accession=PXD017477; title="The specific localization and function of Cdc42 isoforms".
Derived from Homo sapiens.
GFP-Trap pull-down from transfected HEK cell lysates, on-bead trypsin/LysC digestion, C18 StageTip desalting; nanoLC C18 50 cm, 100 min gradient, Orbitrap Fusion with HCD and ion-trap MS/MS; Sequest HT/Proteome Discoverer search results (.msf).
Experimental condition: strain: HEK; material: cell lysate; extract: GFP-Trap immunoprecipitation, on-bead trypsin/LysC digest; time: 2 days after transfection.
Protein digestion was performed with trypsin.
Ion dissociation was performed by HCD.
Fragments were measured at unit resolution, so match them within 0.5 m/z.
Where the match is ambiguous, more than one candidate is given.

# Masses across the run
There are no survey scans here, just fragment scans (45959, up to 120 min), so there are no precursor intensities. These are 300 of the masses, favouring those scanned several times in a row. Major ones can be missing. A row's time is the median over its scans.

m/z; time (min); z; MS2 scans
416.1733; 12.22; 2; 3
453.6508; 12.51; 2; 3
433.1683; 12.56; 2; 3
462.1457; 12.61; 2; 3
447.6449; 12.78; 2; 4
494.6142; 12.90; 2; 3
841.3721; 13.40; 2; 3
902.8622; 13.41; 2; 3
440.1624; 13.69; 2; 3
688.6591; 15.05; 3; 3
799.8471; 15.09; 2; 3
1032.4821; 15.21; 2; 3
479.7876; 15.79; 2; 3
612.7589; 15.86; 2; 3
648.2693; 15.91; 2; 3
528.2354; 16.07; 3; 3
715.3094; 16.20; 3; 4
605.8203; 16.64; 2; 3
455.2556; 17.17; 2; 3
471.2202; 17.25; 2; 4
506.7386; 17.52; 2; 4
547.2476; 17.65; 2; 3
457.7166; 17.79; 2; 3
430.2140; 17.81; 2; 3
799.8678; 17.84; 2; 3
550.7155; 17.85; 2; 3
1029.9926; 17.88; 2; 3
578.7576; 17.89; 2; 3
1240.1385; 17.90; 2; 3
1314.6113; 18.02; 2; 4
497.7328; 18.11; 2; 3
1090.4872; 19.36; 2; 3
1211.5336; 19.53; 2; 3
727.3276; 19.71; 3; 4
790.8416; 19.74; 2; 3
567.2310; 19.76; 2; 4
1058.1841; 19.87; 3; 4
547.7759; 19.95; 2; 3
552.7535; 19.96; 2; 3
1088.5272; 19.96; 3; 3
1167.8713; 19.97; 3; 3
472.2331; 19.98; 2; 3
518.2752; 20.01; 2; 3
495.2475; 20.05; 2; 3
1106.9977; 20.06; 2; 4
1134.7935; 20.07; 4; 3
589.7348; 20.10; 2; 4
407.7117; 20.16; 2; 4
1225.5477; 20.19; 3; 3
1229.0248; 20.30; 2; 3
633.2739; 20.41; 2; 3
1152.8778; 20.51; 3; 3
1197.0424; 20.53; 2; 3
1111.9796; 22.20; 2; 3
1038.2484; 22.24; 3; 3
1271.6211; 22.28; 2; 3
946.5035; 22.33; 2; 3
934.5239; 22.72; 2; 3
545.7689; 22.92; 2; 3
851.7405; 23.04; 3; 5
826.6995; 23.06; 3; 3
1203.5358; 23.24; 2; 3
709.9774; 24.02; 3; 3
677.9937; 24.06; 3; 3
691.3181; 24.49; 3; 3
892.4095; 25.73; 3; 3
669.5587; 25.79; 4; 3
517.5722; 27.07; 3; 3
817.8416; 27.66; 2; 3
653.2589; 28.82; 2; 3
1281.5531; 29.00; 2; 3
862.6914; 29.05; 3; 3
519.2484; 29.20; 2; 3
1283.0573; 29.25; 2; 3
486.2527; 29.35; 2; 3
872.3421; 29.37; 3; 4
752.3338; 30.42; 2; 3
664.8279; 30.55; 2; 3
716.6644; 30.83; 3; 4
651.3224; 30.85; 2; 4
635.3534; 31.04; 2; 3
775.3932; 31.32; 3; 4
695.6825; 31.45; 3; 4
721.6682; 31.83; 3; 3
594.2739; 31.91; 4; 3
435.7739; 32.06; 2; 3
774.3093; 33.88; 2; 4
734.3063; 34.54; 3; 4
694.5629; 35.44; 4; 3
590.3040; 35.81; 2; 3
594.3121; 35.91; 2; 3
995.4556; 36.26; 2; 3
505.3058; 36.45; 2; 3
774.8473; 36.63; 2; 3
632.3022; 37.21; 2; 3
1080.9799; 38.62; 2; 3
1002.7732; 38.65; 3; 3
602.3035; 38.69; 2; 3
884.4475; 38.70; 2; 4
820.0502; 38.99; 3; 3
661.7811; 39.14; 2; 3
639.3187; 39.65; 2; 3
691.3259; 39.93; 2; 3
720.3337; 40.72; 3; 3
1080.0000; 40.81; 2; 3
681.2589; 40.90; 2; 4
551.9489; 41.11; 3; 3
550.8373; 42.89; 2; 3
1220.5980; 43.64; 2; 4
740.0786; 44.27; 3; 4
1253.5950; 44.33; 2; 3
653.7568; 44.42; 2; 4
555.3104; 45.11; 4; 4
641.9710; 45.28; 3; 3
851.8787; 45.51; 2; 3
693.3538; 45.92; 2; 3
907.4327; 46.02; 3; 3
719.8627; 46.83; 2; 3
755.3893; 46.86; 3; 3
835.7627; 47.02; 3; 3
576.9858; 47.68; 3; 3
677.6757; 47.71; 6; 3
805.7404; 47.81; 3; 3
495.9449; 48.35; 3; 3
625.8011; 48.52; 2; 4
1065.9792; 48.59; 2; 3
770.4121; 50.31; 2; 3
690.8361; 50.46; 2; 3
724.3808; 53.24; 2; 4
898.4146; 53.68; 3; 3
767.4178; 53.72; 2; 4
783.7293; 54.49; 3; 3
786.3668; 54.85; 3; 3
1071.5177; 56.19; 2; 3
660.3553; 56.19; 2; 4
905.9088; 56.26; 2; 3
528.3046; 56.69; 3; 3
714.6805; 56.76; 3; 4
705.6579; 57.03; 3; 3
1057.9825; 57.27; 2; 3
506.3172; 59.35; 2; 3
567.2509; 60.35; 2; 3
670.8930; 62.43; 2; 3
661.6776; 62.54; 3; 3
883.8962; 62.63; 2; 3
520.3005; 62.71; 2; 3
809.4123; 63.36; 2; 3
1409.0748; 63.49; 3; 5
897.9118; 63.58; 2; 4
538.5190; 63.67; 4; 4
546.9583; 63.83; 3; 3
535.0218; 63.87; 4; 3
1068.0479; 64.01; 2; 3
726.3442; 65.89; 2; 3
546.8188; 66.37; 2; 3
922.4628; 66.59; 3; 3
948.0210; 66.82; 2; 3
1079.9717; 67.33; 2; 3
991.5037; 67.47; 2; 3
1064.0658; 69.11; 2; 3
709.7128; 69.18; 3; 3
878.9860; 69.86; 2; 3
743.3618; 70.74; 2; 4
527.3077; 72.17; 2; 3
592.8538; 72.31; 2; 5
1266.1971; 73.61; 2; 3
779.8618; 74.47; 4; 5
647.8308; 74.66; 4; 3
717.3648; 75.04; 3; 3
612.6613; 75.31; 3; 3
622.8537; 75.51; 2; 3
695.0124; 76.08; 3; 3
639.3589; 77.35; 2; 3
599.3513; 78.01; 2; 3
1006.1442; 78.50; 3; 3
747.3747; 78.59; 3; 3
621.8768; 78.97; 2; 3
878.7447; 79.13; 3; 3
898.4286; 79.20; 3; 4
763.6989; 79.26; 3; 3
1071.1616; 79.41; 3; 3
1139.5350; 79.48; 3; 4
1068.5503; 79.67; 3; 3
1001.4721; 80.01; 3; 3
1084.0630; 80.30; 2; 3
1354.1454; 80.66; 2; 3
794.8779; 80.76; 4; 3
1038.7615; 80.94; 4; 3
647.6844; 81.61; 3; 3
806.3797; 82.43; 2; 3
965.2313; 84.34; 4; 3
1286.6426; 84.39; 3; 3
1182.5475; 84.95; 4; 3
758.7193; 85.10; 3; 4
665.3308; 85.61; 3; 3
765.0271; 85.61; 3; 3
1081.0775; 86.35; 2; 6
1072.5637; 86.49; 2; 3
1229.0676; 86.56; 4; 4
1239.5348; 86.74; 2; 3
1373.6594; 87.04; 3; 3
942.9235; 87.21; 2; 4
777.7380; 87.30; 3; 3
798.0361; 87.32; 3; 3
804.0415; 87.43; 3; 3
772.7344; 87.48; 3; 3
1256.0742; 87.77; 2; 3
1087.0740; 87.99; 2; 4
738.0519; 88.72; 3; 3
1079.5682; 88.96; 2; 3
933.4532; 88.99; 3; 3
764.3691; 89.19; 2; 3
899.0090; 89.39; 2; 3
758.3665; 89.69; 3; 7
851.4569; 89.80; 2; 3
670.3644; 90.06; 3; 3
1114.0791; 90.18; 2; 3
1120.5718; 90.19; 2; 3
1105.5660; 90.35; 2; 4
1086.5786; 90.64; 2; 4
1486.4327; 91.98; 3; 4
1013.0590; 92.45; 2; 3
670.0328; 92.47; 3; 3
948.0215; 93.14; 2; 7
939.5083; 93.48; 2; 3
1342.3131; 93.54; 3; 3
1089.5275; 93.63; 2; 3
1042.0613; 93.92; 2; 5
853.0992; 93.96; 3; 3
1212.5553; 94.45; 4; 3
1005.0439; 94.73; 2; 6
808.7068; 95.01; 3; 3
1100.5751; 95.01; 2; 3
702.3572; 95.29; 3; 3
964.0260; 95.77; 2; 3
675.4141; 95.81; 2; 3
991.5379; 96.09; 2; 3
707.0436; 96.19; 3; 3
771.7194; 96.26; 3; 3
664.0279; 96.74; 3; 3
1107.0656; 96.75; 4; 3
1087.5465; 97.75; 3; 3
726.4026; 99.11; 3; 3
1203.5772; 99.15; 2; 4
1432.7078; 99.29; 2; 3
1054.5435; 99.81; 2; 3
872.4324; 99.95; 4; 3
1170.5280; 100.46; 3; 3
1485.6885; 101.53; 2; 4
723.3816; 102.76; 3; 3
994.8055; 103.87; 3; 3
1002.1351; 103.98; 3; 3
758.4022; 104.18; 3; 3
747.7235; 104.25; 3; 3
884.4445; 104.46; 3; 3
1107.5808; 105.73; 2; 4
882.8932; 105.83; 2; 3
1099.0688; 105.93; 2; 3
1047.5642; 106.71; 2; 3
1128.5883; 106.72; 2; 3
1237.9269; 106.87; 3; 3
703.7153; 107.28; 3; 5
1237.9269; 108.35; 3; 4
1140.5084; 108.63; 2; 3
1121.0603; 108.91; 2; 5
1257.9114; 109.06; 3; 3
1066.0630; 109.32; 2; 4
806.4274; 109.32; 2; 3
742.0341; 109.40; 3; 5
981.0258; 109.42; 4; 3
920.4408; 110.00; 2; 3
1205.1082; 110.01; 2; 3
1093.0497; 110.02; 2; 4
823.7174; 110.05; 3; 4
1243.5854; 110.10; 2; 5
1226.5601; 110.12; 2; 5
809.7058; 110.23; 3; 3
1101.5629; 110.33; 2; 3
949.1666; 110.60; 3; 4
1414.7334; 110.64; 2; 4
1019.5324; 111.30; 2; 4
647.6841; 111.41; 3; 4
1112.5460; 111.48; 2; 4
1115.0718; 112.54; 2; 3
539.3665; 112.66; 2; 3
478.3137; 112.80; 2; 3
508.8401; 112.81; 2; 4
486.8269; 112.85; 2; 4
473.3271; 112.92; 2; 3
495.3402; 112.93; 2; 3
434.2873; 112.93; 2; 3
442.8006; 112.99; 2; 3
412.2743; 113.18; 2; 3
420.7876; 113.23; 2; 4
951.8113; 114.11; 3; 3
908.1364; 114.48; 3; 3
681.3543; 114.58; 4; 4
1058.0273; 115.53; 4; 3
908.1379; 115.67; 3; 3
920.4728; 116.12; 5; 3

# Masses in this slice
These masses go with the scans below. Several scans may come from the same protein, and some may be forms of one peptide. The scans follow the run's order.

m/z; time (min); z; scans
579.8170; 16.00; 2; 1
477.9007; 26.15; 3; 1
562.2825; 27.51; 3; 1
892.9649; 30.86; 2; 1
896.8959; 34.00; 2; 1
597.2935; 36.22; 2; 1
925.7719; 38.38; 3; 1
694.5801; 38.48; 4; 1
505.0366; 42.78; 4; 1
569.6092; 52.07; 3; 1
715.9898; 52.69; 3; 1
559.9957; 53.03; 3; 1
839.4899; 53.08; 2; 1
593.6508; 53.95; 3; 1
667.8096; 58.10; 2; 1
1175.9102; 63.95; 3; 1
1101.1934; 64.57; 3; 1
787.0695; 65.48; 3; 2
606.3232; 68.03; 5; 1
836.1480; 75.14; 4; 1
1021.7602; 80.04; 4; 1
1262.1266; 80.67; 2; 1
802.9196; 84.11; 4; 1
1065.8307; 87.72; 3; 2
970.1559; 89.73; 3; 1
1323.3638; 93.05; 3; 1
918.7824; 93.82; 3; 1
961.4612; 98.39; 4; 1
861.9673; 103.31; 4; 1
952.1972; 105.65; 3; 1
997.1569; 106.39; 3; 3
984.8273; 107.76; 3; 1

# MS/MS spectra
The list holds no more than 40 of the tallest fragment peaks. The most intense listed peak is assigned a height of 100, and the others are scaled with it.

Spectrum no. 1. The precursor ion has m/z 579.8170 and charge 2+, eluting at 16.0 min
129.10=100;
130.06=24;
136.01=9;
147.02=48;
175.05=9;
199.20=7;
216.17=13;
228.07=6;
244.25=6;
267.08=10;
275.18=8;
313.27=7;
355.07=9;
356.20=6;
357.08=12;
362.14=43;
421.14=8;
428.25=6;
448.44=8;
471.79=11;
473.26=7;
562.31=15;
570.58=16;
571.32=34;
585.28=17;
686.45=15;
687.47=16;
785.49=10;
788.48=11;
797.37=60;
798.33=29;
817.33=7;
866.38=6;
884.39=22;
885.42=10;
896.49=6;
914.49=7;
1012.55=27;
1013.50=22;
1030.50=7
Ions assigned: 147.02 -> y1 +K; 275.18 -> y2 +K; 362.14 -> y3 +S; 687.47 -> y6 +LPD; 585.28 -> b4; 797.37 -> b6 +PD; 884.39 -> b7 +S; 1012.55 -> b8 +K; 129.10 -> y1-18; 866.38 -> b7-18; 570.58 -> p-18(2+); 798.33 -> b6 13C; 885.42 -> b7 13C; 1013.50 -> b8 13C
Putative IDs:
1. WRELPDSKK (confidence 99%)

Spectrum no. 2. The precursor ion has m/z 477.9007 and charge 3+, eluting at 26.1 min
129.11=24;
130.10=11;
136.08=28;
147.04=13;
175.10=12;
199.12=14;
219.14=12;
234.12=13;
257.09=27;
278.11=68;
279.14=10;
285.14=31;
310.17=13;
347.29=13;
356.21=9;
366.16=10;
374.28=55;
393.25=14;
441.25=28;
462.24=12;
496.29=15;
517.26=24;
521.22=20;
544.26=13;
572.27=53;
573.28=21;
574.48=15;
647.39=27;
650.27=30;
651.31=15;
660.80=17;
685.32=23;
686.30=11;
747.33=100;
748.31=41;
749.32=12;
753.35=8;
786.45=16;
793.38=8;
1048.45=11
Ions assigned: 175.10 -> y1 +R; 278.11 -> y2 +C; 393.25 -> y3 +D; 521.22 -> y4 +K; 650.27 -> y5 +E; 747.33 -> y6 +P; 374.28 -> y6(2+); 496.29 -> y8(2+) +ML; 1048.45 -> y9 +G; 285.14 -> b2 +HF; 441.25 -> b4 +VG; 572.27 -> b5 +M; 685.32 -> b6 +L; 347.29 -> b9(3+) +PEK; 366.16 -> b3-18; 257.09 -> a2; 356.21 -> a3; 544.26 -> a5; 573.28 -> b5 13C; 651.31 -> y5 13C; 686.30 -> b6 13C; 748.31 -> y6 13C
Putative IDs:
1. HFVGMLPEKDCR (confidence 90%)

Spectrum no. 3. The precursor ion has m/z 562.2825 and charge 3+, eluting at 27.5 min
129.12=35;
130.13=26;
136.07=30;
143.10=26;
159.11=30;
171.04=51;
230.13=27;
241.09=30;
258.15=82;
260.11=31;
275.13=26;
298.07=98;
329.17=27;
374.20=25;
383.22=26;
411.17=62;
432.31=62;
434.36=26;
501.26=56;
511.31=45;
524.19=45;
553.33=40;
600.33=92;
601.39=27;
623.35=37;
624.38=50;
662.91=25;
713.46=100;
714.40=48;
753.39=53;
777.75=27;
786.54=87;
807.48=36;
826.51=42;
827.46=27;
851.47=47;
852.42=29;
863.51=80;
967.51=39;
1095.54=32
Ions assigned: 275.13 -> y2 +QK; 374.20 -> y3 +V; 511.31 -> y4 +H; 624.38 -> y5 +L; 753.39 -> y6 +E; 967.51 -> y8 +DV; 1095.54 -> y9 +Q; 662.91 -> y11(2+) +TQ; 786.54 -> y14(2+) +GSC; 171.04 -> b2 +IG; 258.15 -> b3 +S; 129.12 -> y1-18; 241.09 -> b3-17; 143.10 -> a2; 230.13 -> a3
Putative IDs:
1. IGSCTQQDVELHVQK (confidence 90%)

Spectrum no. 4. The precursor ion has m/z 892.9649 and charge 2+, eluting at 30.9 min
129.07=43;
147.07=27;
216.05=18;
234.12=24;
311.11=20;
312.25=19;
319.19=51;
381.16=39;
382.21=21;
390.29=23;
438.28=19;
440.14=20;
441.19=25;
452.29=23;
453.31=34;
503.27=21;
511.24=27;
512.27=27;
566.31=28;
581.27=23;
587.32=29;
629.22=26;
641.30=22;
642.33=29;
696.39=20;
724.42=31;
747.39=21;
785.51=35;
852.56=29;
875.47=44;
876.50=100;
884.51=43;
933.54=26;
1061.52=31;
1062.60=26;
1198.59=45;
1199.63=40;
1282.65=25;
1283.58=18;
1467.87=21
Ions assigned: 147.07 -> y1 +K; 319.19 -> y3 +TA; 390.29 -> y4 +A; 503.27 -> y5 +L; 933.54 -> y9; 1061.52 -> y10 +Q; 1198.59 -> y11 +H; 785.51 -> y14(2+) +EEL; 216.05 -> b2 +SK; 587.32 -> b5 +EEL; 724.42 -> b6 +H; 852.56 -> b7 +Q; 1282.65 -> b11; 129.07 -> y1-18; 696.39 -> a6; 1062.60 -> y10 13C; 1199.63 -> y11 13C; 1283.58 -> b11 13C
Putative IDs:
1. SKEELHQDCLVLATAK (confidence 90%)

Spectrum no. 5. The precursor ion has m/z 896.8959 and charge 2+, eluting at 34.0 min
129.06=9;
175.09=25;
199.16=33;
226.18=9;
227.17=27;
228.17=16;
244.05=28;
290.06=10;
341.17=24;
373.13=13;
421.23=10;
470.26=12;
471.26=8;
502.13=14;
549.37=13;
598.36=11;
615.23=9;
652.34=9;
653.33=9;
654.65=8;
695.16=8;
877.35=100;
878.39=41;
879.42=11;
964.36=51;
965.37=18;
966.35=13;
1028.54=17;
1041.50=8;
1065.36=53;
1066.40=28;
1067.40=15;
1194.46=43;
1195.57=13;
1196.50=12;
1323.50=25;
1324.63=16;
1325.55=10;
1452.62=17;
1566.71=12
Ions assigned: 175.09 -> y1 +R; 290.06 -> y2 +D; 421.23 -> y3 +M; 549.37 -> y4 +Q; 652.34 -> y5 +C; 877.35 -> y7 +PQ; 964.36 -> y8 +S; 1065.36 -> y9 +T; 1194.46 -> y10 +E; 1323.50 -> y11 +E; 1452.62 -> y12 +E; 1566.71 -> y13 +N; 227.17 -> b2 +IL; 341.17 -> b3 +N; 470.26 -> b4 +E; 653.33 -> y11-18(2+); 199.16 -> a2; 878.39 -> y7 13C; 965.37 -> y8 13C; 1066.40 -> y9 13C; 1195.57 -> y10 13C; 1324.63 -> y11 13C
Putative IDs:
1. ILNEEETSPQCQMDR (confidence 90%)

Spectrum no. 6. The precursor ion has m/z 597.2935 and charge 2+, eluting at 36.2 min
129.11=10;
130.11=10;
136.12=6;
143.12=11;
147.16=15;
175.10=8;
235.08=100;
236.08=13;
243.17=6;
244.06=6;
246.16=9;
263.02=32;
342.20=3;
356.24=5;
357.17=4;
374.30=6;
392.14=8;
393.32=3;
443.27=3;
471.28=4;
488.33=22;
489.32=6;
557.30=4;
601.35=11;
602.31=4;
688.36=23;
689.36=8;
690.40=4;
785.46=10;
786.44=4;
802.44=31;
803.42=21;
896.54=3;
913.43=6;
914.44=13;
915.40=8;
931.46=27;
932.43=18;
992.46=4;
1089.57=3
Ions assigned: 175.10 -> y1 +R; 246.16 -> y2 +A; 374.30 -> y3 +Q; 488.33 -> y4 +N; 601.35 -> y5 +L; 235.08 -> b2 +CM; 356.24 -> y3-18; 688.36 -> b7-18; 802.44 -> b8-18; 931.46 -> b9-17; 489.32 -> y4 13C; 602.31 -> y5 13C; 932.43 -> b9-17 13C
Putative IDs:
1. CMGTVTLNQAR (confidence 80%)
2. CMGVTTLNQAR (confidence 5%)

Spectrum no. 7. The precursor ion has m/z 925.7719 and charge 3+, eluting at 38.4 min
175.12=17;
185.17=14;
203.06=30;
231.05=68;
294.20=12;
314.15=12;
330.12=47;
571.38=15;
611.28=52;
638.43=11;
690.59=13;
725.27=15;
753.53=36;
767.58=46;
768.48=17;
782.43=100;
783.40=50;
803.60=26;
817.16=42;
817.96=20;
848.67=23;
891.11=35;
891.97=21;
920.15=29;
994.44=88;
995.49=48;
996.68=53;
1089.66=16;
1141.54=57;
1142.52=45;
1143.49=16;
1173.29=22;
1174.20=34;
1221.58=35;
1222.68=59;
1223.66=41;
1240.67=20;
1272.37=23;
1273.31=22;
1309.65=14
Ions assigned: 175.12 -> y1 +R; 725.27 -> y7; 782.43 -> y8 +G; 994.44 -> y10 +PD; 1141.54 -> y11 +F; 1240.67 -> y12 +V; 1174.20 -> y22(2+); 231.05 -> b2 +TE; 330.12 -> b3 +V; 891.11 -> b16(2+); 611.28 -> y6-17; 203.06 -> a2; 571.38 -> y5 or y11(2+); 783.40 -> y8 13C; 995.49 -> y10 13C; 1142.52 -> y11 13C
Putative IDs:
1. TEVVCKQCEAHLGHVFPDGPGPNGQR (confidence 90%)

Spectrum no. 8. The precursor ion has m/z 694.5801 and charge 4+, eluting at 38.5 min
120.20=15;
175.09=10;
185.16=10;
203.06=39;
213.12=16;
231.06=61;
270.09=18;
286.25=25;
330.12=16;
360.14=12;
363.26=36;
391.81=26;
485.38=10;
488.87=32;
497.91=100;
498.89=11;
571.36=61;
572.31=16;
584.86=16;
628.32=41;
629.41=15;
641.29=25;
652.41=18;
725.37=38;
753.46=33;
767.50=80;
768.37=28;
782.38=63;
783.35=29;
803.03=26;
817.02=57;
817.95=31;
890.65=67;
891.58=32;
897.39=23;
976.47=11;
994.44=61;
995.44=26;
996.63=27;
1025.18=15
Same neutral mass as scan 7, at another charge and at about the same time. The peaks in common include that scan's b2, b3, y1, y7, y8 and y10.
Ions assigned: 175.09 -> y1 +R; 360.14 -> y3 +GQ; 571.36 -> y5 +PN; 286.25 -> y5(2+); 628.32 -> y6 +G; 725.37 -> y7 +P; 363.26 -> y7(2+); 782.38 -> y8 +G; 391.81 -> y8(2+); 897.39 -> y9 +D; 994.44 -> y10 +P; 497.91 -> y10(2+); 231.06 -> b2 +TE; 330.12 -> b3 +V; 976.47 -> y10-18; 213.12 -> b2-18; 203.06 -> a2; 120.20 -> imm F; 572.31 -> y5 13C; 629.41 -> y6 13C; 783.35 -> y8 13C; 995.44 -> y10 13C
Putative IDs:
1. TEVVCKQCEAHLGHVFPDGPGPNGQR (confidence 90%)

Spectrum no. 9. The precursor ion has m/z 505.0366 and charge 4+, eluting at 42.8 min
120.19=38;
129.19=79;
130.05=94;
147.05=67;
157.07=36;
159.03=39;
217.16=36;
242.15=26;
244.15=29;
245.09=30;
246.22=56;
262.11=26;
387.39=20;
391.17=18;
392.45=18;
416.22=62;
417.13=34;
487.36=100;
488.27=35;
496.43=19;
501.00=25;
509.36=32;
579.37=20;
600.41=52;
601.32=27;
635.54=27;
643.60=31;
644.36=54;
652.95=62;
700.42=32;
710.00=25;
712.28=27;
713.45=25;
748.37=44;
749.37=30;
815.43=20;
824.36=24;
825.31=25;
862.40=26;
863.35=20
Ions assigned: 147.05 -> y1 +K; 246.22 -> y2 +V; 416.22 -> y4 +AV; 487.36 -> y5 +A; 244.15 -> y5(2+); 600.41 -> y6 +L; 713.45 -> y7 +L; 501.00 -> y9(2+) +WT; 509.36 -> b9(2+); 652.95 -> b11(2+) +WT; 129.19 -> y1-18; 159.03 -> imm W; 488.27 -> y5 13C; 601.32 -> y6 13C
Putative IDs:
1. KGKPEPNHEWTLLAAVVK (confidence 90%)

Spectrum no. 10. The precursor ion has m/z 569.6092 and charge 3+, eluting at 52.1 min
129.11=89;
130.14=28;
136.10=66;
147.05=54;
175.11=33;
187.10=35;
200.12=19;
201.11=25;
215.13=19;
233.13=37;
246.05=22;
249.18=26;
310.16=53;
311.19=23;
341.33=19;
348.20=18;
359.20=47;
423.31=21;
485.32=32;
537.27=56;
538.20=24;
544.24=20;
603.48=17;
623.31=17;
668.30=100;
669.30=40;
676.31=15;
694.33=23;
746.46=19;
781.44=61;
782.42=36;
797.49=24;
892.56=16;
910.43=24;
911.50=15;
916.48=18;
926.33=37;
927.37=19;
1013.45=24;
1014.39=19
Ions assigned: 147.05 -> y1 +K; 310.16 -> y2 +Y; 423.31 -> y3 +I; 537.27 -> y4 +N; 668.30 -> y5 +M; 781.44 -> y6 +L; 910.43 -> y7 +E; 1013.45 -> y8 +C; 359.20 -> b3 +TKE; 623.31 -> b5 +YT; 694.33 -> b6 +A; 926.33 -> b8 +CE; 129.11 -> y1-18; 676.31 -> b6-18; 136.10 -> imm Y; 538.20 -> y4 13C; 669.30 -> y5 13C; 782.42 -> y6 13C; 911.50 -> y7 13C; 927.37 -> b8 13C; 1014.39 -> y8 13C
Putative IDs:
1. TKEYTACELMNIYK (confidence 90%)

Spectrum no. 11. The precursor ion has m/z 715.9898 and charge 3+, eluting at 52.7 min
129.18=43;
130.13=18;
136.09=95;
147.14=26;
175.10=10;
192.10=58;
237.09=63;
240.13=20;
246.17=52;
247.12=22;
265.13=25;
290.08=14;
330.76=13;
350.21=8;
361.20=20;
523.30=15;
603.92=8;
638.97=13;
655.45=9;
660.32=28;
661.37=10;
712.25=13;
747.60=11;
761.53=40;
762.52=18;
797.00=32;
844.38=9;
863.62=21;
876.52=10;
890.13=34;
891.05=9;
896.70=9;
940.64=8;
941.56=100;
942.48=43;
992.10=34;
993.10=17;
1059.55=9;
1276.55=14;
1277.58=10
Ions assigned: 147.14 -> y1 +K; 246.17 -> y2 +V; 361.20 -> y3 +D; 660.32 -> y5 +WL; 330.76 -> y5(2+); 655.45 -> y10(2+); 761.53 -> y12(2+) +PD; 797.00 -> y13(2+) +A; 890.13 -> y15(2+) +GE; 941.56 -> y16(2+) +C; 992.10 -> y17(2+) +T; 265.13 -> b2 +YT; 129.18 -> y1-18; 237.09 -> a2; 136.09 -> imm Y; 661.37 -> y5 13C
Putative IDs:
1. YTCGEAPDYDRSQWLDVK (confidence 90%)

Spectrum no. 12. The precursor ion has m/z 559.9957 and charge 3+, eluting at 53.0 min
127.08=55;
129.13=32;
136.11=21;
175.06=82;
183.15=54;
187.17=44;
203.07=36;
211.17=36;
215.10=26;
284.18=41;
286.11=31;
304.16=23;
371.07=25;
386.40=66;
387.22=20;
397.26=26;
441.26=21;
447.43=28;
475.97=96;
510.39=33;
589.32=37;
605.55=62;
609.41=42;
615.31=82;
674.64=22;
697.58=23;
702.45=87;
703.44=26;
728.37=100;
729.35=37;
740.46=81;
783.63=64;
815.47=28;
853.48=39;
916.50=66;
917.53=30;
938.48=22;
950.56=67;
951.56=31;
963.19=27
Ions assigned: 284.18 -> y2 +HK; 397.26 -> y3 +I; 510.39 -> y4 +I; 609.41 -> y5 +V; 740.46 -> y6 +M; 371.07 -> y6(2+); 853.48 -> y7 +L; 950.56 -> y8 +P; 475.97 -> y8(2+); 615.31 -> b7; 728.37 -> b8 +L; 938.48 -> b10 +PL; 129.13 -> y1-18; 729.35 -> b8 13C; 951.56 -> y8 13C
Putative IDs:
1. KEAAASGLPLMVIIHK (confidence 99%)

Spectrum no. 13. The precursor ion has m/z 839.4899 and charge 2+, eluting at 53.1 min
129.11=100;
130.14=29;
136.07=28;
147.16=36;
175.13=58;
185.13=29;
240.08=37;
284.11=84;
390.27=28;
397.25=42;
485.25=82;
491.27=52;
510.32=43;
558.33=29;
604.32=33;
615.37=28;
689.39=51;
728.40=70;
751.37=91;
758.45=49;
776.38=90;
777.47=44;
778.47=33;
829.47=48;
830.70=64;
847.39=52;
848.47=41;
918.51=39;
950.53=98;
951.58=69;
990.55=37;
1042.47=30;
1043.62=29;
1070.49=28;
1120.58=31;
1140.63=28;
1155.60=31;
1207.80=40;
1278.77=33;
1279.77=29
Same neutral mass as scan 12, at another charge and at about the same time. Recurring here: scan 12's b7, b8, y2, y3, y4 and y8.
Ions assigned: 147.16 -> y1 +K; 284.11 -> y2 +H; 397.25 -> y3 +I; 510.32 -> y4 +I; 950.53 -> y8; 1120.58 -> y10 +GL; 1207.80 -> y11 +S; 604.32 -> y11(2+); 1278.77 -> y12 +A; 558.33 -> b6; 615.37 -> b7 +G; 728.40 -> b8 +L; 129.11 -> y1-18; 240.08 -> b2-18; 1140.63 -> a12; 830.70 -> p-18(2+); 951.58 -> y8 13C; 1279.77 -> y12 13C
Putative IDs:
1. KEAAASGLPLMVIIHK (confidence 99%)

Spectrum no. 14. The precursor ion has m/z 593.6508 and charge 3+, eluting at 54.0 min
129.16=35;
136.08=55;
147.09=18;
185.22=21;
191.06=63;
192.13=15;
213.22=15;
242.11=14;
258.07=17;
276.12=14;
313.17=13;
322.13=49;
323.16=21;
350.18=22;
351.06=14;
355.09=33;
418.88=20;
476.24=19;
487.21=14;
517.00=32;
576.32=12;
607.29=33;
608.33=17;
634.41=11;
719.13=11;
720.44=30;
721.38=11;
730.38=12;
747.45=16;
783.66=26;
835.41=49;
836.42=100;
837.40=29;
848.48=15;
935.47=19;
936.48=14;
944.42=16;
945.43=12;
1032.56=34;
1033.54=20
Ions assigned: 147.09 -> y1 +K; 476.24 -> y4 +SLE; 607.29 -> y5 +M; 720.44 -> y6 +I; 848.48 -> y7 +Q; 935.47 -> y8 +S; 1032.56 -> y9 +P; 517.00 -> y9(2+); 747.45 -> b6; 129.16 -> y1-18; 730.38 -> b6-17; 276.12 -> y2 or b2; 608.33 -> y5 13C; 721.38 -> y6 13C; 936.48 -> y8 13C; 1033.54 -> y9 13C
Putative IDs:
1. FKEQLTPSQIMSLEK (confidence 99%)

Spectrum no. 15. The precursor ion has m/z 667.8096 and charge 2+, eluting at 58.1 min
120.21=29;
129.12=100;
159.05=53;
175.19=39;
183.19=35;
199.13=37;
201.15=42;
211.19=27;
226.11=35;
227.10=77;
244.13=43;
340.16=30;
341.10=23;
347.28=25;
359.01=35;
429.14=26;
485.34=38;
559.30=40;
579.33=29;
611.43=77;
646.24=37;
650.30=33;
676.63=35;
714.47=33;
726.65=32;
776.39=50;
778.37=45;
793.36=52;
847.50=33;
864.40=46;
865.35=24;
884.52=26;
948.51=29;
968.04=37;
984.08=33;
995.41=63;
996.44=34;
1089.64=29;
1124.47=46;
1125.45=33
Ions assigned: 244.13 -> y2 +PK; 347.28 -> y3 +C; 559.30 -> y5 +PD; 646.24 -> y6 +S; 793.36 -> y7 +F; 864.40 -> y8 +A; 995.41 -> y9 +M; 1124.47 -> y10 +E; 611.43 -> y11(2+) +P; 211.19 -> b2 +LP; 340.16 -> b3 +E; 776.39 -> b7; 129.12 -> y1-18; 226.11 -> y2-18; 183.19 -> a2; 120.21 -> imm F; 865.35 -> y8 13C; 996.44 -> y9 13C; 1125.45 -> y10 13C
Putative IDs:
1. LPEMAFSPDCPK (confidence 90%)

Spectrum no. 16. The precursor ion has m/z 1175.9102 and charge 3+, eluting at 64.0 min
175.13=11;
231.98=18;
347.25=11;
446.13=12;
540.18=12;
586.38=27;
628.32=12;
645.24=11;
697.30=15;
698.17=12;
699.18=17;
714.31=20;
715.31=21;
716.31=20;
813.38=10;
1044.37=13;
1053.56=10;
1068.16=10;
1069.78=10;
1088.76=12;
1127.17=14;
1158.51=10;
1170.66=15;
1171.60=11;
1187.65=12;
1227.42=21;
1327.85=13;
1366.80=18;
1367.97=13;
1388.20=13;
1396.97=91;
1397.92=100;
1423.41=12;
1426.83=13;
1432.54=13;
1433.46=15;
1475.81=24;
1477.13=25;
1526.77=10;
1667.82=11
Ions assigned: 175.13 -> y1 +R; 231.98 -> y2 +G; 347.25 -> y3 +D; 1366.80 -> y14; 1053.56 -> y21(2+); 1227.42 -> y24(2+) +IYA; 1396.97 -> y27(2+) +PQD; 1432.54 -> y28(2+) +A; 1526.77 -> y30(2+) +TS; 1388.20 -> y27-18(2+); 645.24 -> b7-17; 715.31 -> b8-18; 813.38 -> b9-17; 1158.51 -> a12; 1170.66 -> y12 or y23(2+); 1367.97 -> y14 13C
Putative IDs:
1. SNGTNTSAPQDIYAVN[Deamidated]GIAFHPVHGTLATVGSDGR (confidence 30%)

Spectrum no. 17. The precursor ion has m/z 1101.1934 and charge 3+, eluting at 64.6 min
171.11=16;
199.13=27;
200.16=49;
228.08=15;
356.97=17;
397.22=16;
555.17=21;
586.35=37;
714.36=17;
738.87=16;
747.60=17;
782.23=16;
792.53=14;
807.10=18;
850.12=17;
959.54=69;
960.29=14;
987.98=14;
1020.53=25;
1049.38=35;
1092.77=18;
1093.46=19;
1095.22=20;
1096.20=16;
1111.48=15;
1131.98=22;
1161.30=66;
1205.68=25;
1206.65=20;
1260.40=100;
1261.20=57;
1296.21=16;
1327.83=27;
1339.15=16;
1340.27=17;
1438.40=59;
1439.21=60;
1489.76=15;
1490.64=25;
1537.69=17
Ions assigned: 1205.68 -> y11; 1490.64 -> y14 +PST; 850.12 -> y16(2+) +HA; 1161.30 -> y23(2+); 1260.40 -> y25(2+) +PT; 1339.15 -> y27(2+) +SA; 1438.40 -> y29(2+) +PT; 959.54 -> y29(3+); 1537.69 -> y31(2+) +PT; 228.08 -> b2 +NL; 782.23 -> b8; 200.16 -> a2; 1095.22 -> p-18(3+); 1206.65 -> y11 13C
Putative IDs:
1. NLPTPTSAPTPGLAQGVHAPSTCSYMEATASSR with an M+1 precursor (confidence 90%)

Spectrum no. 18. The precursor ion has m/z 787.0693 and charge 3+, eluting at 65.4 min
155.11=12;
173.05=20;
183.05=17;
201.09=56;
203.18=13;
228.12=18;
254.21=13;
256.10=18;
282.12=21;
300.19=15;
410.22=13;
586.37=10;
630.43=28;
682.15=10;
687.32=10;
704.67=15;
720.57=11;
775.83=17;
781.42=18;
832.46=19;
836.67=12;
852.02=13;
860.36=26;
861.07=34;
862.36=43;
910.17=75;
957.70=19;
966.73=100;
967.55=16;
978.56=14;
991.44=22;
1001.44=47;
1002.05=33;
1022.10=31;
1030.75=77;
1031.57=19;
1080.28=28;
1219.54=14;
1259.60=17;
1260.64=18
Ions assigned: 862.36 -> y7; 991.44 -> y8 +E; 1219.54 -> y10 +EV; 860.36 -> y14(2+); 910.17 -> y15(2+) +V; 966.73 -> y16(2+) +L; 1030.75 -> y17(2+) +Q; 1080.28 -> y18(2+) +V; 720.57 -> y18(3+); 201.09 -> b2 +EA; 300.19 -> b3 +V; 957.70 -> y16-18(2+); 183.05 -> b2-18; 282.12 -> b3-18; 410.22 -> b4-18; 173.05 -> a2; 781.42 -> p-18(3+)
Putative IDs:
1. EAVQLVNTREEVEDLCRLDK (confidence 90%)

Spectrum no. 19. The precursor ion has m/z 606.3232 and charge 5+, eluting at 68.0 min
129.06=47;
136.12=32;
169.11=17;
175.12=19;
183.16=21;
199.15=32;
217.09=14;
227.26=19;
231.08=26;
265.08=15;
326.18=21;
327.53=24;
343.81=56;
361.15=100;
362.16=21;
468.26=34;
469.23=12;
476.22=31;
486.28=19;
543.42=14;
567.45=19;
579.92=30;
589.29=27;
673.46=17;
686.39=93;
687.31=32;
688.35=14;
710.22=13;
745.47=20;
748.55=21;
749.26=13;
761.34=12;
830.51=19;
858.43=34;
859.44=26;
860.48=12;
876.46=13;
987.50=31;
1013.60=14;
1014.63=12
Ions assigned: 175.12 -> y1 +R; 361.15 -> y2 +W; 476.22 -> y3 +D; 589.29 -> y4 +L; 686.39 -> y5 +P; 343.81 -> y5(2+); 830.51 -> y14(2+); 486.28 -> b4; 579.92 -> b10(2+); 710.22 -> b19(3+); 748.55 -> b20(3+) +D; 468.26 -> b4-18; 876.46 -> b16-18(2+); 136.12 -> imm Y; 362.16 -> y2 13C; 687.31 -> y5 13C
Putative IDs:
1. GYKHPVLLLHPLGGWTKDDDVPLDWR (confidence 90%)

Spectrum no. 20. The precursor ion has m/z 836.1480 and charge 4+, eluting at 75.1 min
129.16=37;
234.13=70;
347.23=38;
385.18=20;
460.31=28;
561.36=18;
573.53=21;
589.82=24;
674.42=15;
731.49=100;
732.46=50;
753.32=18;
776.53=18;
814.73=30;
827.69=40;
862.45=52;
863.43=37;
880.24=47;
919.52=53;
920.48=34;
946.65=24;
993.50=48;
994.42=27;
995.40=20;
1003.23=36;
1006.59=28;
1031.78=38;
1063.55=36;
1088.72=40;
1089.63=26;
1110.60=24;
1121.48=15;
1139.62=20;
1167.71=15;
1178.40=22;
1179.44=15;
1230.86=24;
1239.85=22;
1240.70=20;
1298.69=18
Ions assigned: 234.13 -> y2 +SK; 347.23 -> y3 +I; 460.31 -> y4 +L; 573.53 -> y5 +L; 674.42 -> y6 +T; 731.49 -> y7 +G; 862.45 -> y8 +M; 919.52 -> y9 +G; 1006.59 -> y10 +S; 1063.55 -> y11 +G; 1230.86 -> y25(2+); 561.36 -> b5; 827.69 -> b25(3+); 129.16 -> y1-18; 732.46 -> y7 13C; 863.43 -> y8 13C; 920.48 -> y9 13C
Putative IDs:
1. KESESCDCLQGFQLTHSLGGGTGSGMGTLLISK (confidence 90%)

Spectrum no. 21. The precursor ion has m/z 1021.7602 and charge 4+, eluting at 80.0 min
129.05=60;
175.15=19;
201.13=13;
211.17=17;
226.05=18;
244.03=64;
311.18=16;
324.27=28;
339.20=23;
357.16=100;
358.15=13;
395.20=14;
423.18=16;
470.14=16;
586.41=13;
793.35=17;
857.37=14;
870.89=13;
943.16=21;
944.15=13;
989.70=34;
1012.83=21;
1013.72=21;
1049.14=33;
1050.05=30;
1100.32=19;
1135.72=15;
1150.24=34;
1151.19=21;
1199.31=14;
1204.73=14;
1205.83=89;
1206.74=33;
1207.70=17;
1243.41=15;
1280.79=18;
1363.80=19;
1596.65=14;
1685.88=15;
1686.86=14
Ions assigned: 175.15 -> y1 +R; 857.37 -> y14(2+); 943.16 -> y16(2+) +GD; 1049.14 -> y18(2+) +PD; 1150.24 -> y20(2+) +TT; 1596.65 -> y28(2+); 244.03 -> b2 +EN; 357.16 -> b3 +I; 470.14 -> b4 +I; 793.35 -> b7 +PLL; 1100.32 -> b20(2+); 423.18 -> y3-17; 226.05 -> b2-18; 339.20 -> b3-18; 358.15 -> b3 13C
Putative IDs:
1. ENIIPLLVTSNSDQFLTTPDGDEKDITQDNSELKHR with an M+1 precursor (confidence 80%)
2. ENIIPLLVTSNSDQFLTTPDGDEKDITQDN[Deamidated]SELKHR (confidence 5%)

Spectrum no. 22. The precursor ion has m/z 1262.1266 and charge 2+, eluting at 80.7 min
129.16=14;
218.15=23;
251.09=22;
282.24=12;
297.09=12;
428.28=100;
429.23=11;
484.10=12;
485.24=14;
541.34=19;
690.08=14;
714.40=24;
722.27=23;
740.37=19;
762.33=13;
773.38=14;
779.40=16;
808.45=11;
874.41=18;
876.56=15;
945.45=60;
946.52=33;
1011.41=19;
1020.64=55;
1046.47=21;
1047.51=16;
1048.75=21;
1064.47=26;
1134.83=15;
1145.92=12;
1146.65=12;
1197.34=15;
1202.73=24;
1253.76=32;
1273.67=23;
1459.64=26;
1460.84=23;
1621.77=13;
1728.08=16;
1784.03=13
Ions assigned: 218.15 -> y2 +AK; 428.28 -> y4 +PL; 541.34 -> y5 +L; 773.38 -> y7 +CE; 874.41 -> y8 +T; 945.45 -> y9 +A; 1202.73 -> y12 +GSL; 1273.67 -> y13 +A; 1459.64 -> y15 +GE; 1784.03 -> y19; 1048.75 -> y23(2+); 485.24 -> b7; 740.37 -> b10 +PGT; 1064.47 -> b14; 129.16 -> y1-18; 297.09 -> b4-17; 722.27 -> b10-18; 779.40 -> b11-18; 1046.47 -> b14-18; 1621.77 -> a21; 429.23 -> y4 13C; 946.52 -> y9 13C; 1460.84 -> y15 13C
Putative IDs:
1. GQAGGGGPGTGPGLGEAGSLATCELPLAK (confidence 90%)

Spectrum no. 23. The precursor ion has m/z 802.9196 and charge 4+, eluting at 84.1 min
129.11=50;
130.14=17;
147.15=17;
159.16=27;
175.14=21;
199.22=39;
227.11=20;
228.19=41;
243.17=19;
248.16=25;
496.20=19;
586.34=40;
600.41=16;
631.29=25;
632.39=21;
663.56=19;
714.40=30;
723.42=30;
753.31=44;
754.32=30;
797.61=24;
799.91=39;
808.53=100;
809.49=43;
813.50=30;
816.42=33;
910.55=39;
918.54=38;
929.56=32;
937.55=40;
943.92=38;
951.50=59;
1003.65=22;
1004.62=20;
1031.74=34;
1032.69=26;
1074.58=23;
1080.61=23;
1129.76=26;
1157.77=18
Ions assigned: 175.14 -> y1 +R; 808.53 -> y6; 937.55 -> y7 +E; 1074.58 -> y8 +H; 910.55 -> y14(2+); 1031.74 -> y16(2+) +NK; 1129.76 -> y18(2+) +PV; 228.19 -> b2 +LN; 496.20 -> b4 +MH; 723.42 -> b6 +NL; 951.50 -> b8 +VE; 631.29 -> b11(2+) +PVN; 753.31 -> b13(2+) +KD
Putative IDs:
1. LNMHNLVEPVNKDLEFQLHEPFLLYR (confidence 99%)

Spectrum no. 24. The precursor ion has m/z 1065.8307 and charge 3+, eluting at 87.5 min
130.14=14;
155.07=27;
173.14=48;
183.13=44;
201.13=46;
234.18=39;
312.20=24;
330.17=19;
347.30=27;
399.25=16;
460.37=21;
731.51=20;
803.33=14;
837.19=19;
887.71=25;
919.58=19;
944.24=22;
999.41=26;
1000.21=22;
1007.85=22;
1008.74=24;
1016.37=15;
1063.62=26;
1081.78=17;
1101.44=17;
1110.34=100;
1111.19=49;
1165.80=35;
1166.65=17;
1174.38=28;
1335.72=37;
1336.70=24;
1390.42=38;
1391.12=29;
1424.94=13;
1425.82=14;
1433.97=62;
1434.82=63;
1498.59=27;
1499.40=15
Ions assigned: 234.18 -> y2 +SK; 347.30 -> y3 +I; 460.37 -> y4 +L; 731.51 -> y7 +GTL; 919.58 -> y9 +GM; 1063.62 -> y11 +GS; 1335.72 -> y15; 837.19 -> y18(2+) +HSL; 887.71 -> y19(2+) +T; 944.24 -> y20(2+) +L; 1081.78 -> y22(2+) +FQ; 1110.34 -> y23(2+) +G; 1174.38 -> y24(2+) +Q; 1391.12 -> y28(2+); 1434.82 -> y29(2+) +S; 1424.94 -> b29(2+); 130.14 -> y1-17; 330.17 -> y3-17; 999.41 -> y21-18(2+) or y21-17(2+); 1016.37 -> b10-18 or b20(2+); 1336.70 -> y15 13C
Putative IDs:
1. E[-18.0106]SESCDCLQGFQLTHSLGGGTGSGMGTLLISK (confidence 10%)
2. ES[-18.0106]ESCDCLQGFQLTHSLGGGTGSGMGTLLISK (confidence 10%)
3. ESE[-18.0106]SCDCLQGFQLTHSLGGGTGSGMGTLLISK (confidence 10%)
4. ESES[-18.0106]CDCLQGFQLTHSLGGGTGSGMGTLLISK (confidence 5%)

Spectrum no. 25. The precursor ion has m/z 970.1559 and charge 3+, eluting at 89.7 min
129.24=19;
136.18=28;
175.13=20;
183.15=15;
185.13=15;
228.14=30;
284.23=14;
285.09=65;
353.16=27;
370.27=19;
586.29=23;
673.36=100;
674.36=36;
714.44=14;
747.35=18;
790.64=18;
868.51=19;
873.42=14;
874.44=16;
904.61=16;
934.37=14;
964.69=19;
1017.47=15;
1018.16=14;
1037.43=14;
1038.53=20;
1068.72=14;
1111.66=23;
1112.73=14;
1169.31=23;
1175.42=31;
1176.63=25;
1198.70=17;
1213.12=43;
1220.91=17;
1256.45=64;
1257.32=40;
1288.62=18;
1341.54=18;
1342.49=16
Ions assigned: 175.13 -> y1 +R; 673.36 -> y6; 1017.47 -> y9 +TQD; 1175.42 -> y11 +GT; 1288.62 -> y12 +L; 790.64 -> y14(2+) +YQ; 1111.66 -> y20(2+); 1169.31 -> y21(2+) +D; 1256.45 -> y23(2+) +SS; 1341.54 -> y25(2+) +GL; 228.14 -> b2 +LN; 285.09 -> b3 +G; 747.35 -> b14(2+); 370.27 -> a4; 136.18 -> imm Y; 674.36 -> y6 13C
Putative IDs:
1. LNGLSSDSTIDILYQLGTTQDPGTKDR (confidence 90%)

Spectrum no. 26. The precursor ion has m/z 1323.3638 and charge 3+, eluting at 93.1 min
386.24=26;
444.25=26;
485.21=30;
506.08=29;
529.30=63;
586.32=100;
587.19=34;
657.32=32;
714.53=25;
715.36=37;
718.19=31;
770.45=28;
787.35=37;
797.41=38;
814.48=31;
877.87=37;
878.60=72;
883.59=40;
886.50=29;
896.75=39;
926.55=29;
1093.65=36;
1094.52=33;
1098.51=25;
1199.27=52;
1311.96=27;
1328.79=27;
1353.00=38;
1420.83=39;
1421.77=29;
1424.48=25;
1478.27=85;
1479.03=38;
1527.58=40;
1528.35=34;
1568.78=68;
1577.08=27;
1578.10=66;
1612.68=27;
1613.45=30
Ions assigned: 529.30 -> y4; 657.32 -> y5 +Q; 770.45 -> y6 +I; 883.59 -> y7 +I; 1093.65 -> y9 +PL; 896.75 -> y16(2+); 1420.83 -> y26(2+); 1478.27 -> y27(2+) +N; 1527.58 -> y28(2+) +V; 1577.08 -> y29(2+) +V; 1612.68 -> y30(2+) +A; 814.48 -> b8; 1568.78 -> b16; 797.41 -> b8-17; 1098.51 -> a11
Putative IDs:
1. GELESNLAVVNGANISVIQHESPADVQTPLIIQPEQR with an M+2 precursor (confidence 65%)
2. GELESNLAVVN[Deamidated]GANISVIQHESPADVQTPLIIQPEQR with an M+1 precursor (confidence 25%)

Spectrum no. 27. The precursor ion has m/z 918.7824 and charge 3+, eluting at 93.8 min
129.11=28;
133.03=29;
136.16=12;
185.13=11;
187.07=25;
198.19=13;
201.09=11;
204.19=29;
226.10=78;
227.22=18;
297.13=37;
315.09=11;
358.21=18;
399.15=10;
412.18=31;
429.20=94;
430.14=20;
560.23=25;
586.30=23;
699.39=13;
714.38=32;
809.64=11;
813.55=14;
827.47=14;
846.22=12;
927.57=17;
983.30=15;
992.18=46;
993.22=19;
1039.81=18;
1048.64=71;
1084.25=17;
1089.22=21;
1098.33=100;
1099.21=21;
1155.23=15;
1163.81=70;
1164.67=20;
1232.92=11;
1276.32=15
Ions assigned: 133.03 -> y1 +N; 204.19 -> y2 +A; 429.20 -> y4 +PQ; 560.23 -> y5 +M; 358.21 -> b3 +EDL; 586.30 -> b5 +LD; 714.38 -> b6 +Q; 827.47 -> b7 +L; 699.39 -> b12(2+); 846.22 -> b15(2+) +VGH; 992.18 -> b17(2+) +YE; 1048.64 -> b18(2+) +L; 1098.33 -> b19(2+) +V; 1163.81 -> b20(2+) +M; 1276.32 -> b22(2+) +PQ; 187.07 -> y2-17; 315.09 -> y3-17; 412.18 -> y4-17; 1089.22 -> b19-18(2+); 927.57 -> b16(2+) or a8; 136.16 -> imm Y; 430.14 -> y4 13C
Putative IDs:
1. EDLLDQLKQEGQVGHYELVMPQAN (confidence 99%)

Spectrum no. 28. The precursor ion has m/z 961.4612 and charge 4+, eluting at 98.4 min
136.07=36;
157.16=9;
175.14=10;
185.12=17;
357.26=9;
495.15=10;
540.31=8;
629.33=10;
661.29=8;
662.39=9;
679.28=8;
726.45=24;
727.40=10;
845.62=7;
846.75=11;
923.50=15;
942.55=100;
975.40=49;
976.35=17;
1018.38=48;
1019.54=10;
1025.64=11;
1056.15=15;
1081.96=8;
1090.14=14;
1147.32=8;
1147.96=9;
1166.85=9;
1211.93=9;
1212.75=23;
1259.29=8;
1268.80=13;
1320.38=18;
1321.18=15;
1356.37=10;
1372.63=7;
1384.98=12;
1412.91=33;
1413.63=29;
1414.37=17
Ions assigned: 175.14 -> y1 +R; 629.33 -> y5; 726.45 -> y6 +P; 540.31 -> y9(2+) +SEH; 662.39 -> y11(2+) +ED; 1025.64 -> y18(2+); 1090.14 -> y19(2+) +E; 1147.96 -> y20(2+) +D; 1211.93 -> y21(2+) +E; 1268.80 -> y22(2+) +L; 1320.38 -> y23(2+) +C; 923.50 -> y25(3+) +GA; 1412.91 -> y26(2+) +G; 942.55 -> y26(3+); 975.40 -> y27(3+) +V; 185.12 -> b2 +LA; 679.28 -> b6; 661.29 -> b6-18; 157.16 -> a2 or y1-18; 136.07 -> imm Y; 727.40 -> y6 13C
Putative IDs:
1. LAYTDDLGAVGGACLEDEASALRLDEDSEHPPMILR (confidence 90%)

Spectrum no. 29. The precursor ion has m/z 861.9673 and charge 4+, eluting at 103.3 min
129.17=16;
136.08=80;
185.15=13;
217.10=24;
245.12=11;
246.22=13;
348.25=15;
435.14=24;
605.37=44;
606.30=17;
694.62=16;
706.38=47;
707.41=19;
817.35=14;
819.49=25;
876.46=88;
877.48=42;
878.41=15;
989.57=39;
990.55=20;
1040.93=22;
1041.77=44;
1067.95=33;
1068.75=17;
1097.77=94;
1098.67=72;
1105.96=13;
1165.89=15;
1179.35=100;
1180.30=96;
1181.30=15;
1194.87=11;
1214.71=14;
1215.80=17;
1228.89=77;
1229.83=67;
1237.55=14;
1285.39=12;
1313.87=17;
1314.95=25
Ions assigned: 348.25 -> y4; 435.14 -> y5 +S; 605.37 -> y7 +GI; 706.38 -> y8 +T; 819.49 -> y9 +L; 876.46 -> y10 +G; 989.57 -> y11 +I; 1067.95 -> y30(3+); 245.12 -> b2 +ML; 1040.93 -> b18(2+); 694.62 -> b18(3+); 1097.77 -> b19(2+) +L; 1179.35 -> b20(2+) +Y; 1228.89 -> b21(2+) +V; 1285.39 -> b22(2+) +I; 1313.87 -> b23(2+) +G; 129.17 -> y1-18; 217.10 -> a2; 136.08 -> imm Y; 606.30 -> y7 13C; 707.41 -> y8 13C; 877.48 -> y10 13C; 990.55 -> y11 13C
Putative IDs:
1. MLGNLLRPPYERPELPTCLYVIGLTGISGSGK (confidence 90%)

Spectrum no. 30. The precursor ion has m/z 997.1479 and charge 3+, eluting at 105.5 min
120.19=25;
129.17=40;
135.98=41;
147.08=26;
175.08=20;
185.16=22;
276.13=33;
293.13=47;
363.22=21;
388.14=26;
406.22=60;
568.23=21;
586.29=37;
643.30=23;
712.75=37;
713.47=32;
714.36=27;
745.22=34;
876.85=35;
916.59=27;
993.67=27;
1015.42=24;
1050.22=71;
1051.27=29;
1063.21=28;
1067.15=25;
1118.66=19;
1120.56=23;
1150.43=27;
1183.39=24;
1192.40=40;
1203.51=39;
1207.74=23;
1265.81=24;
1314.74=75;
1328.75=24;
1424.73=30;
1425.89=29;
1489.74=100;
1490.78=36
Ions assigned: 147.08 -> y1 +K; 1424.73 -> y12; 712.75 -> y12(2+); 993.67 -> y17(2+); 1050.22 -> y18(2+) +I; 1192.40 -> y21(2+) +GNI; 1265.81 -> y22(2+) +F; 876.85 -> y23(3+) +P; 129.17 -> b2 +GA; 363.22 -> b4 +FS; 1015.42 -> b19(2+); 1067.15 -> b20(2+) +C; 276.13 -> y2 or b3; 1183.39 -> y21-18(2+) or y21-17(2+); 120.19 -> imm F; 135.98 -> imm Y; 1425.89 -> y12 13C
Putative IDs:
1. GAFSPFGNIIDLSMDPPRNCAFVTYEK (confidence 90%)

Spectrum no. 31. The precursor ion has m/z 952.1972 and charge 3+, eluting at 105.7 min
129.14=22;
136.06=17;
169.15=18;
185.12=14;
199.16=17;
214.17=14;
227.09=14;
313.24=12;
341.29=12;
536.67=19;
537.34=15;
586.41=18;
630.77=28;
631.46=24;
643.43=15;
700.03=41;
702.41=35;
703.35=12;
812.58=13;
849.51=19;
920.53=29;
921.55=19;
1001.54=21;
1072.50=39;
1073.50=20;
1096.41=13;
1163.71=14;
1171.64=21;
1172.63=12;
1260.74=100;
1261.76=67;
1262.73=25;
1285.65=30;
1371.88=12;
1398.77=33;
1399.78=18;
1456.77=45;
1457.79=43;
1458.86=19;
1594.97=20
Ions assigned: 702.41 -> y6; 849.51 -> y7 +F; 920.53 -> y8 +A; 1163.71 -> y11 +SGV; 1260.74 -> y12 +P; 1456.77 -> y14 +PV; 227.09 -> b2 +II; 1001.54 -> b9; 1072.50 -> b10 +A; 536.67 -> b10(2+); 1171.64 -> b11 +V; 586.41 -> b11(2+); 1285.65 -> b12 +N; 643.43 -> b12(2+); 1398.77 -> b13 +L; 700.03 -> b13(2+); 1594.97 -> b15 +PV; 199.16 -> a2; 703.35 -> y6 13C; 921.55 -> y8 13C; 1073.50 -> b10 13C; 1172.63 -> b11 13C; 1261.76 -> y12 13C; 1399.78 -> b13 13C; 1457.79 -> y14 13C
Putative IDs:
1. IIERDTSSVAVNLPVPSGVAFPAVFLR (confidence 90%)

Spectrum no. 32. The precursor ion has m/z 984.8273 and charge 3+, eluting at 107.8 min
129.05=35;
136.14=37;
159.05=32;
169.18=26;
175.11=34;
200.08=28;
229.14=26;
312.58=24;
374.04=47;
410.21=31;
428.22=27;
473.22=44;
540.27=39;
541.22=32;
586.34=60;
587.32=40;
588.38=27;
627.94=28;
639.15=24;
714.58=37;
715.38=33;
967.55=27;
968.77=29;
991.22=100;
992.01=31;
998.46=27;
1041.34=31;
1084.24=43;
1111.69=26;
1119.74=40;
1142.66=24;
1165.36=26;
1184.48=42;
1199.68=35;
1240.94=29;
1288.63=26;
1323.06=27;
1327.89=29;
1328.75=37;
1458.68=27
Ions assigned: 1288.63 -> y12; 1458.68 -> y14 +AV; 991.22 -> y19(2+); 1084.24 -> y20(2+) +W; 1119.74 -> y21(2+) +A; 1184.48 -> y22(2+) +E; 1240.94 -> y23(2+) +L; 129.05 -> b2 +AG; 473.22 -> b6; 586.34 -> b7 +L; 1142.66 -> y11-17; 200.08 -> a3; 159.05 -> imm W
Putative IDs:
1. AGVCAALEAWPALQIAVENGFGGVHSQEK (confidence 90%)

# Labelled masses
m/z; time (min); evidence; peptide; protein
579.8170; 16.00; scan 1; WRELPDSKK; TFAM
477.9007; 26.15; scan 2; HFVGMLPEKDCR; DSTN
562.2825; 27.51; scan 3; IGSCTQQDVELHVQK; DARS1
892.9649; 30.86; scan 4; SKEELHQDCLVLATAK; GEMIN5
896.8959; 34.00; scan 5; ILNEEETSPQCQMDR; NCKIPSD
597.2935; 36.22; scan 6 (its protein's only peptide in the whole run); CMGTVTLNQAR (uncertain); CAMP, if the peptide is right (rests on one peptide)
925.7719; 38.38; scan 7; TEVVCKQCEAHLGHVFPDGPGPNGQR; MSRB2
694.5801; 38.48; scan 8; TEVVCKQCEAHLGHVFPDGPGPNGQR; MSRB2
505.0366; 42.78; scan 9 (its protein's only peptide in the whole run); KGKPEPNHEWTLLAAVVK; ADAT1 (rests on one peptide)
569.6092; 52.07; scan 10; TKEYTACELMNIYK; FARSB
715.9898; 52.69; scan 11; YTCGEAPDYDRSQWLDVK; GSTM3
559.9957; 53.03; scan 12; KEAAASGLPLMVIIHK; TXNDC12
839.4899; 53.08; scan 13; KEAAASGLPLMVIIHK; TXNDC12
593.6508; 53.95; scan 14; FKEQLTPSQIMSLEK; TFAM
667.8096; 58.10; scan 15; LPEMAFSPDCPK; ATG7
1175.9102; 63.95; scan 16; SNGTNTSAPQDIYAVN[Deamidated]GIAFHPVHGTLATVGSDGR (only a guess); RAE1, if the peptide is right
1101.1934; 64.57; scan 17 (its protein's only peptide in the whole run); NLPTPTSAPTPGLAQGVHAPSTCSYMEATASSR with an M+1 precursor; WDR62 (rests on one peptide)
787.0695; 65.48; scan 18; EAVQLVNTREEVEDLCRLDK; ALDH18A1
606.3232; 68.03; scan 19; GYKHPVLLLHPLGGWTKDDDVPLDWR; PAPSS2
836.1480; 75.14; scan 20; KESESCDCLQGFQLTHSLGGGTGSGMGTLLISK; TUBB2A (or a close relative)
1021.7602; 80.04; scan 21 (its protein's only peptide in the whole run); ENIIPLLVTSNSDQFLTTPDGDEKDITQDNSELKHR with an M+1 precursor (uncertain); TAPT1 (rests on one peptide)
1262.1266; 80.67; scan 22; GQAGGGGPGTGPGLGEAGSLATCELPLAK; MSRB2
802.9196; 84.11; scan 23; LNMHNLVEPVNKDLEFQLHEPFLLYR; DCP1A
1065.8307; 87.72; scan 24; E[-18.0106]SESCDCLQGFQLTHSLGGGTGSGMGTLLISK (only a guess); TUBB2A (or a close relative), if the peptide is right
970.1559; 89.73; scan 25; LNGLSSDSTIDILYQLGTTQDPGTKDR; BIRC6
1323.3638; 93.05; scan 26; GELESNLAVVNGANISVIQHESPADVQTPLIIQPEQR with an M+2 precursor (uncertain); BIRC6
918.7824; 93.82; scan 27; EDLLDQLKQEGQVGHYELVMPQAN; NKRF
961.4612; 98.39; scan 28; LAYTDDLGAVGGACLEDEASALRLDEDSEHPPMILR; WIPI2
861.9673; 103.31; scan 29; MLGNLLRPPYERPELPTCLYVIGLTGISGSGK; COASY
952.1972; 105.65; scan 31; IIERDTSSVAVNLPVPSGVAFPAVFLR; RPAP1
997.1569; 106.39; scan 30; GAFSPFGNIIDLSMDPPRNCAFVTYEK; NELFE
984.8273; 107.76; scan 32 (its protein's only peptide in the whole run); AGVCAALEAWPALQIAVENGFGGVHSQEK; TSR2 (rests on one peptide)

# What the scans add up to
- Scans 1 and 14: 2 peptides of Transcription factor A, mitochondrial (TFAM, Q00059). These scans cover residues 88-96 and 117-131 of its 246 residues.
- Scans 7, 8 and 22: 2 peptides of Methionine-R-sulfoxide reductase B2, mitochondrial (MSRB2, Q9Y3D2). These scans cover residues 23-51 and 142-167 of its 182 residues.
- Scans 25 and 26: 2 peptides of Dual E2 ubiquitin-conjugating enzyme/E3 ubiquitin-protein ligase BIRC6 (BIRC6, Q9NR09). These scans cover residues 782-818 and 3423-3449 of its 4857 residues.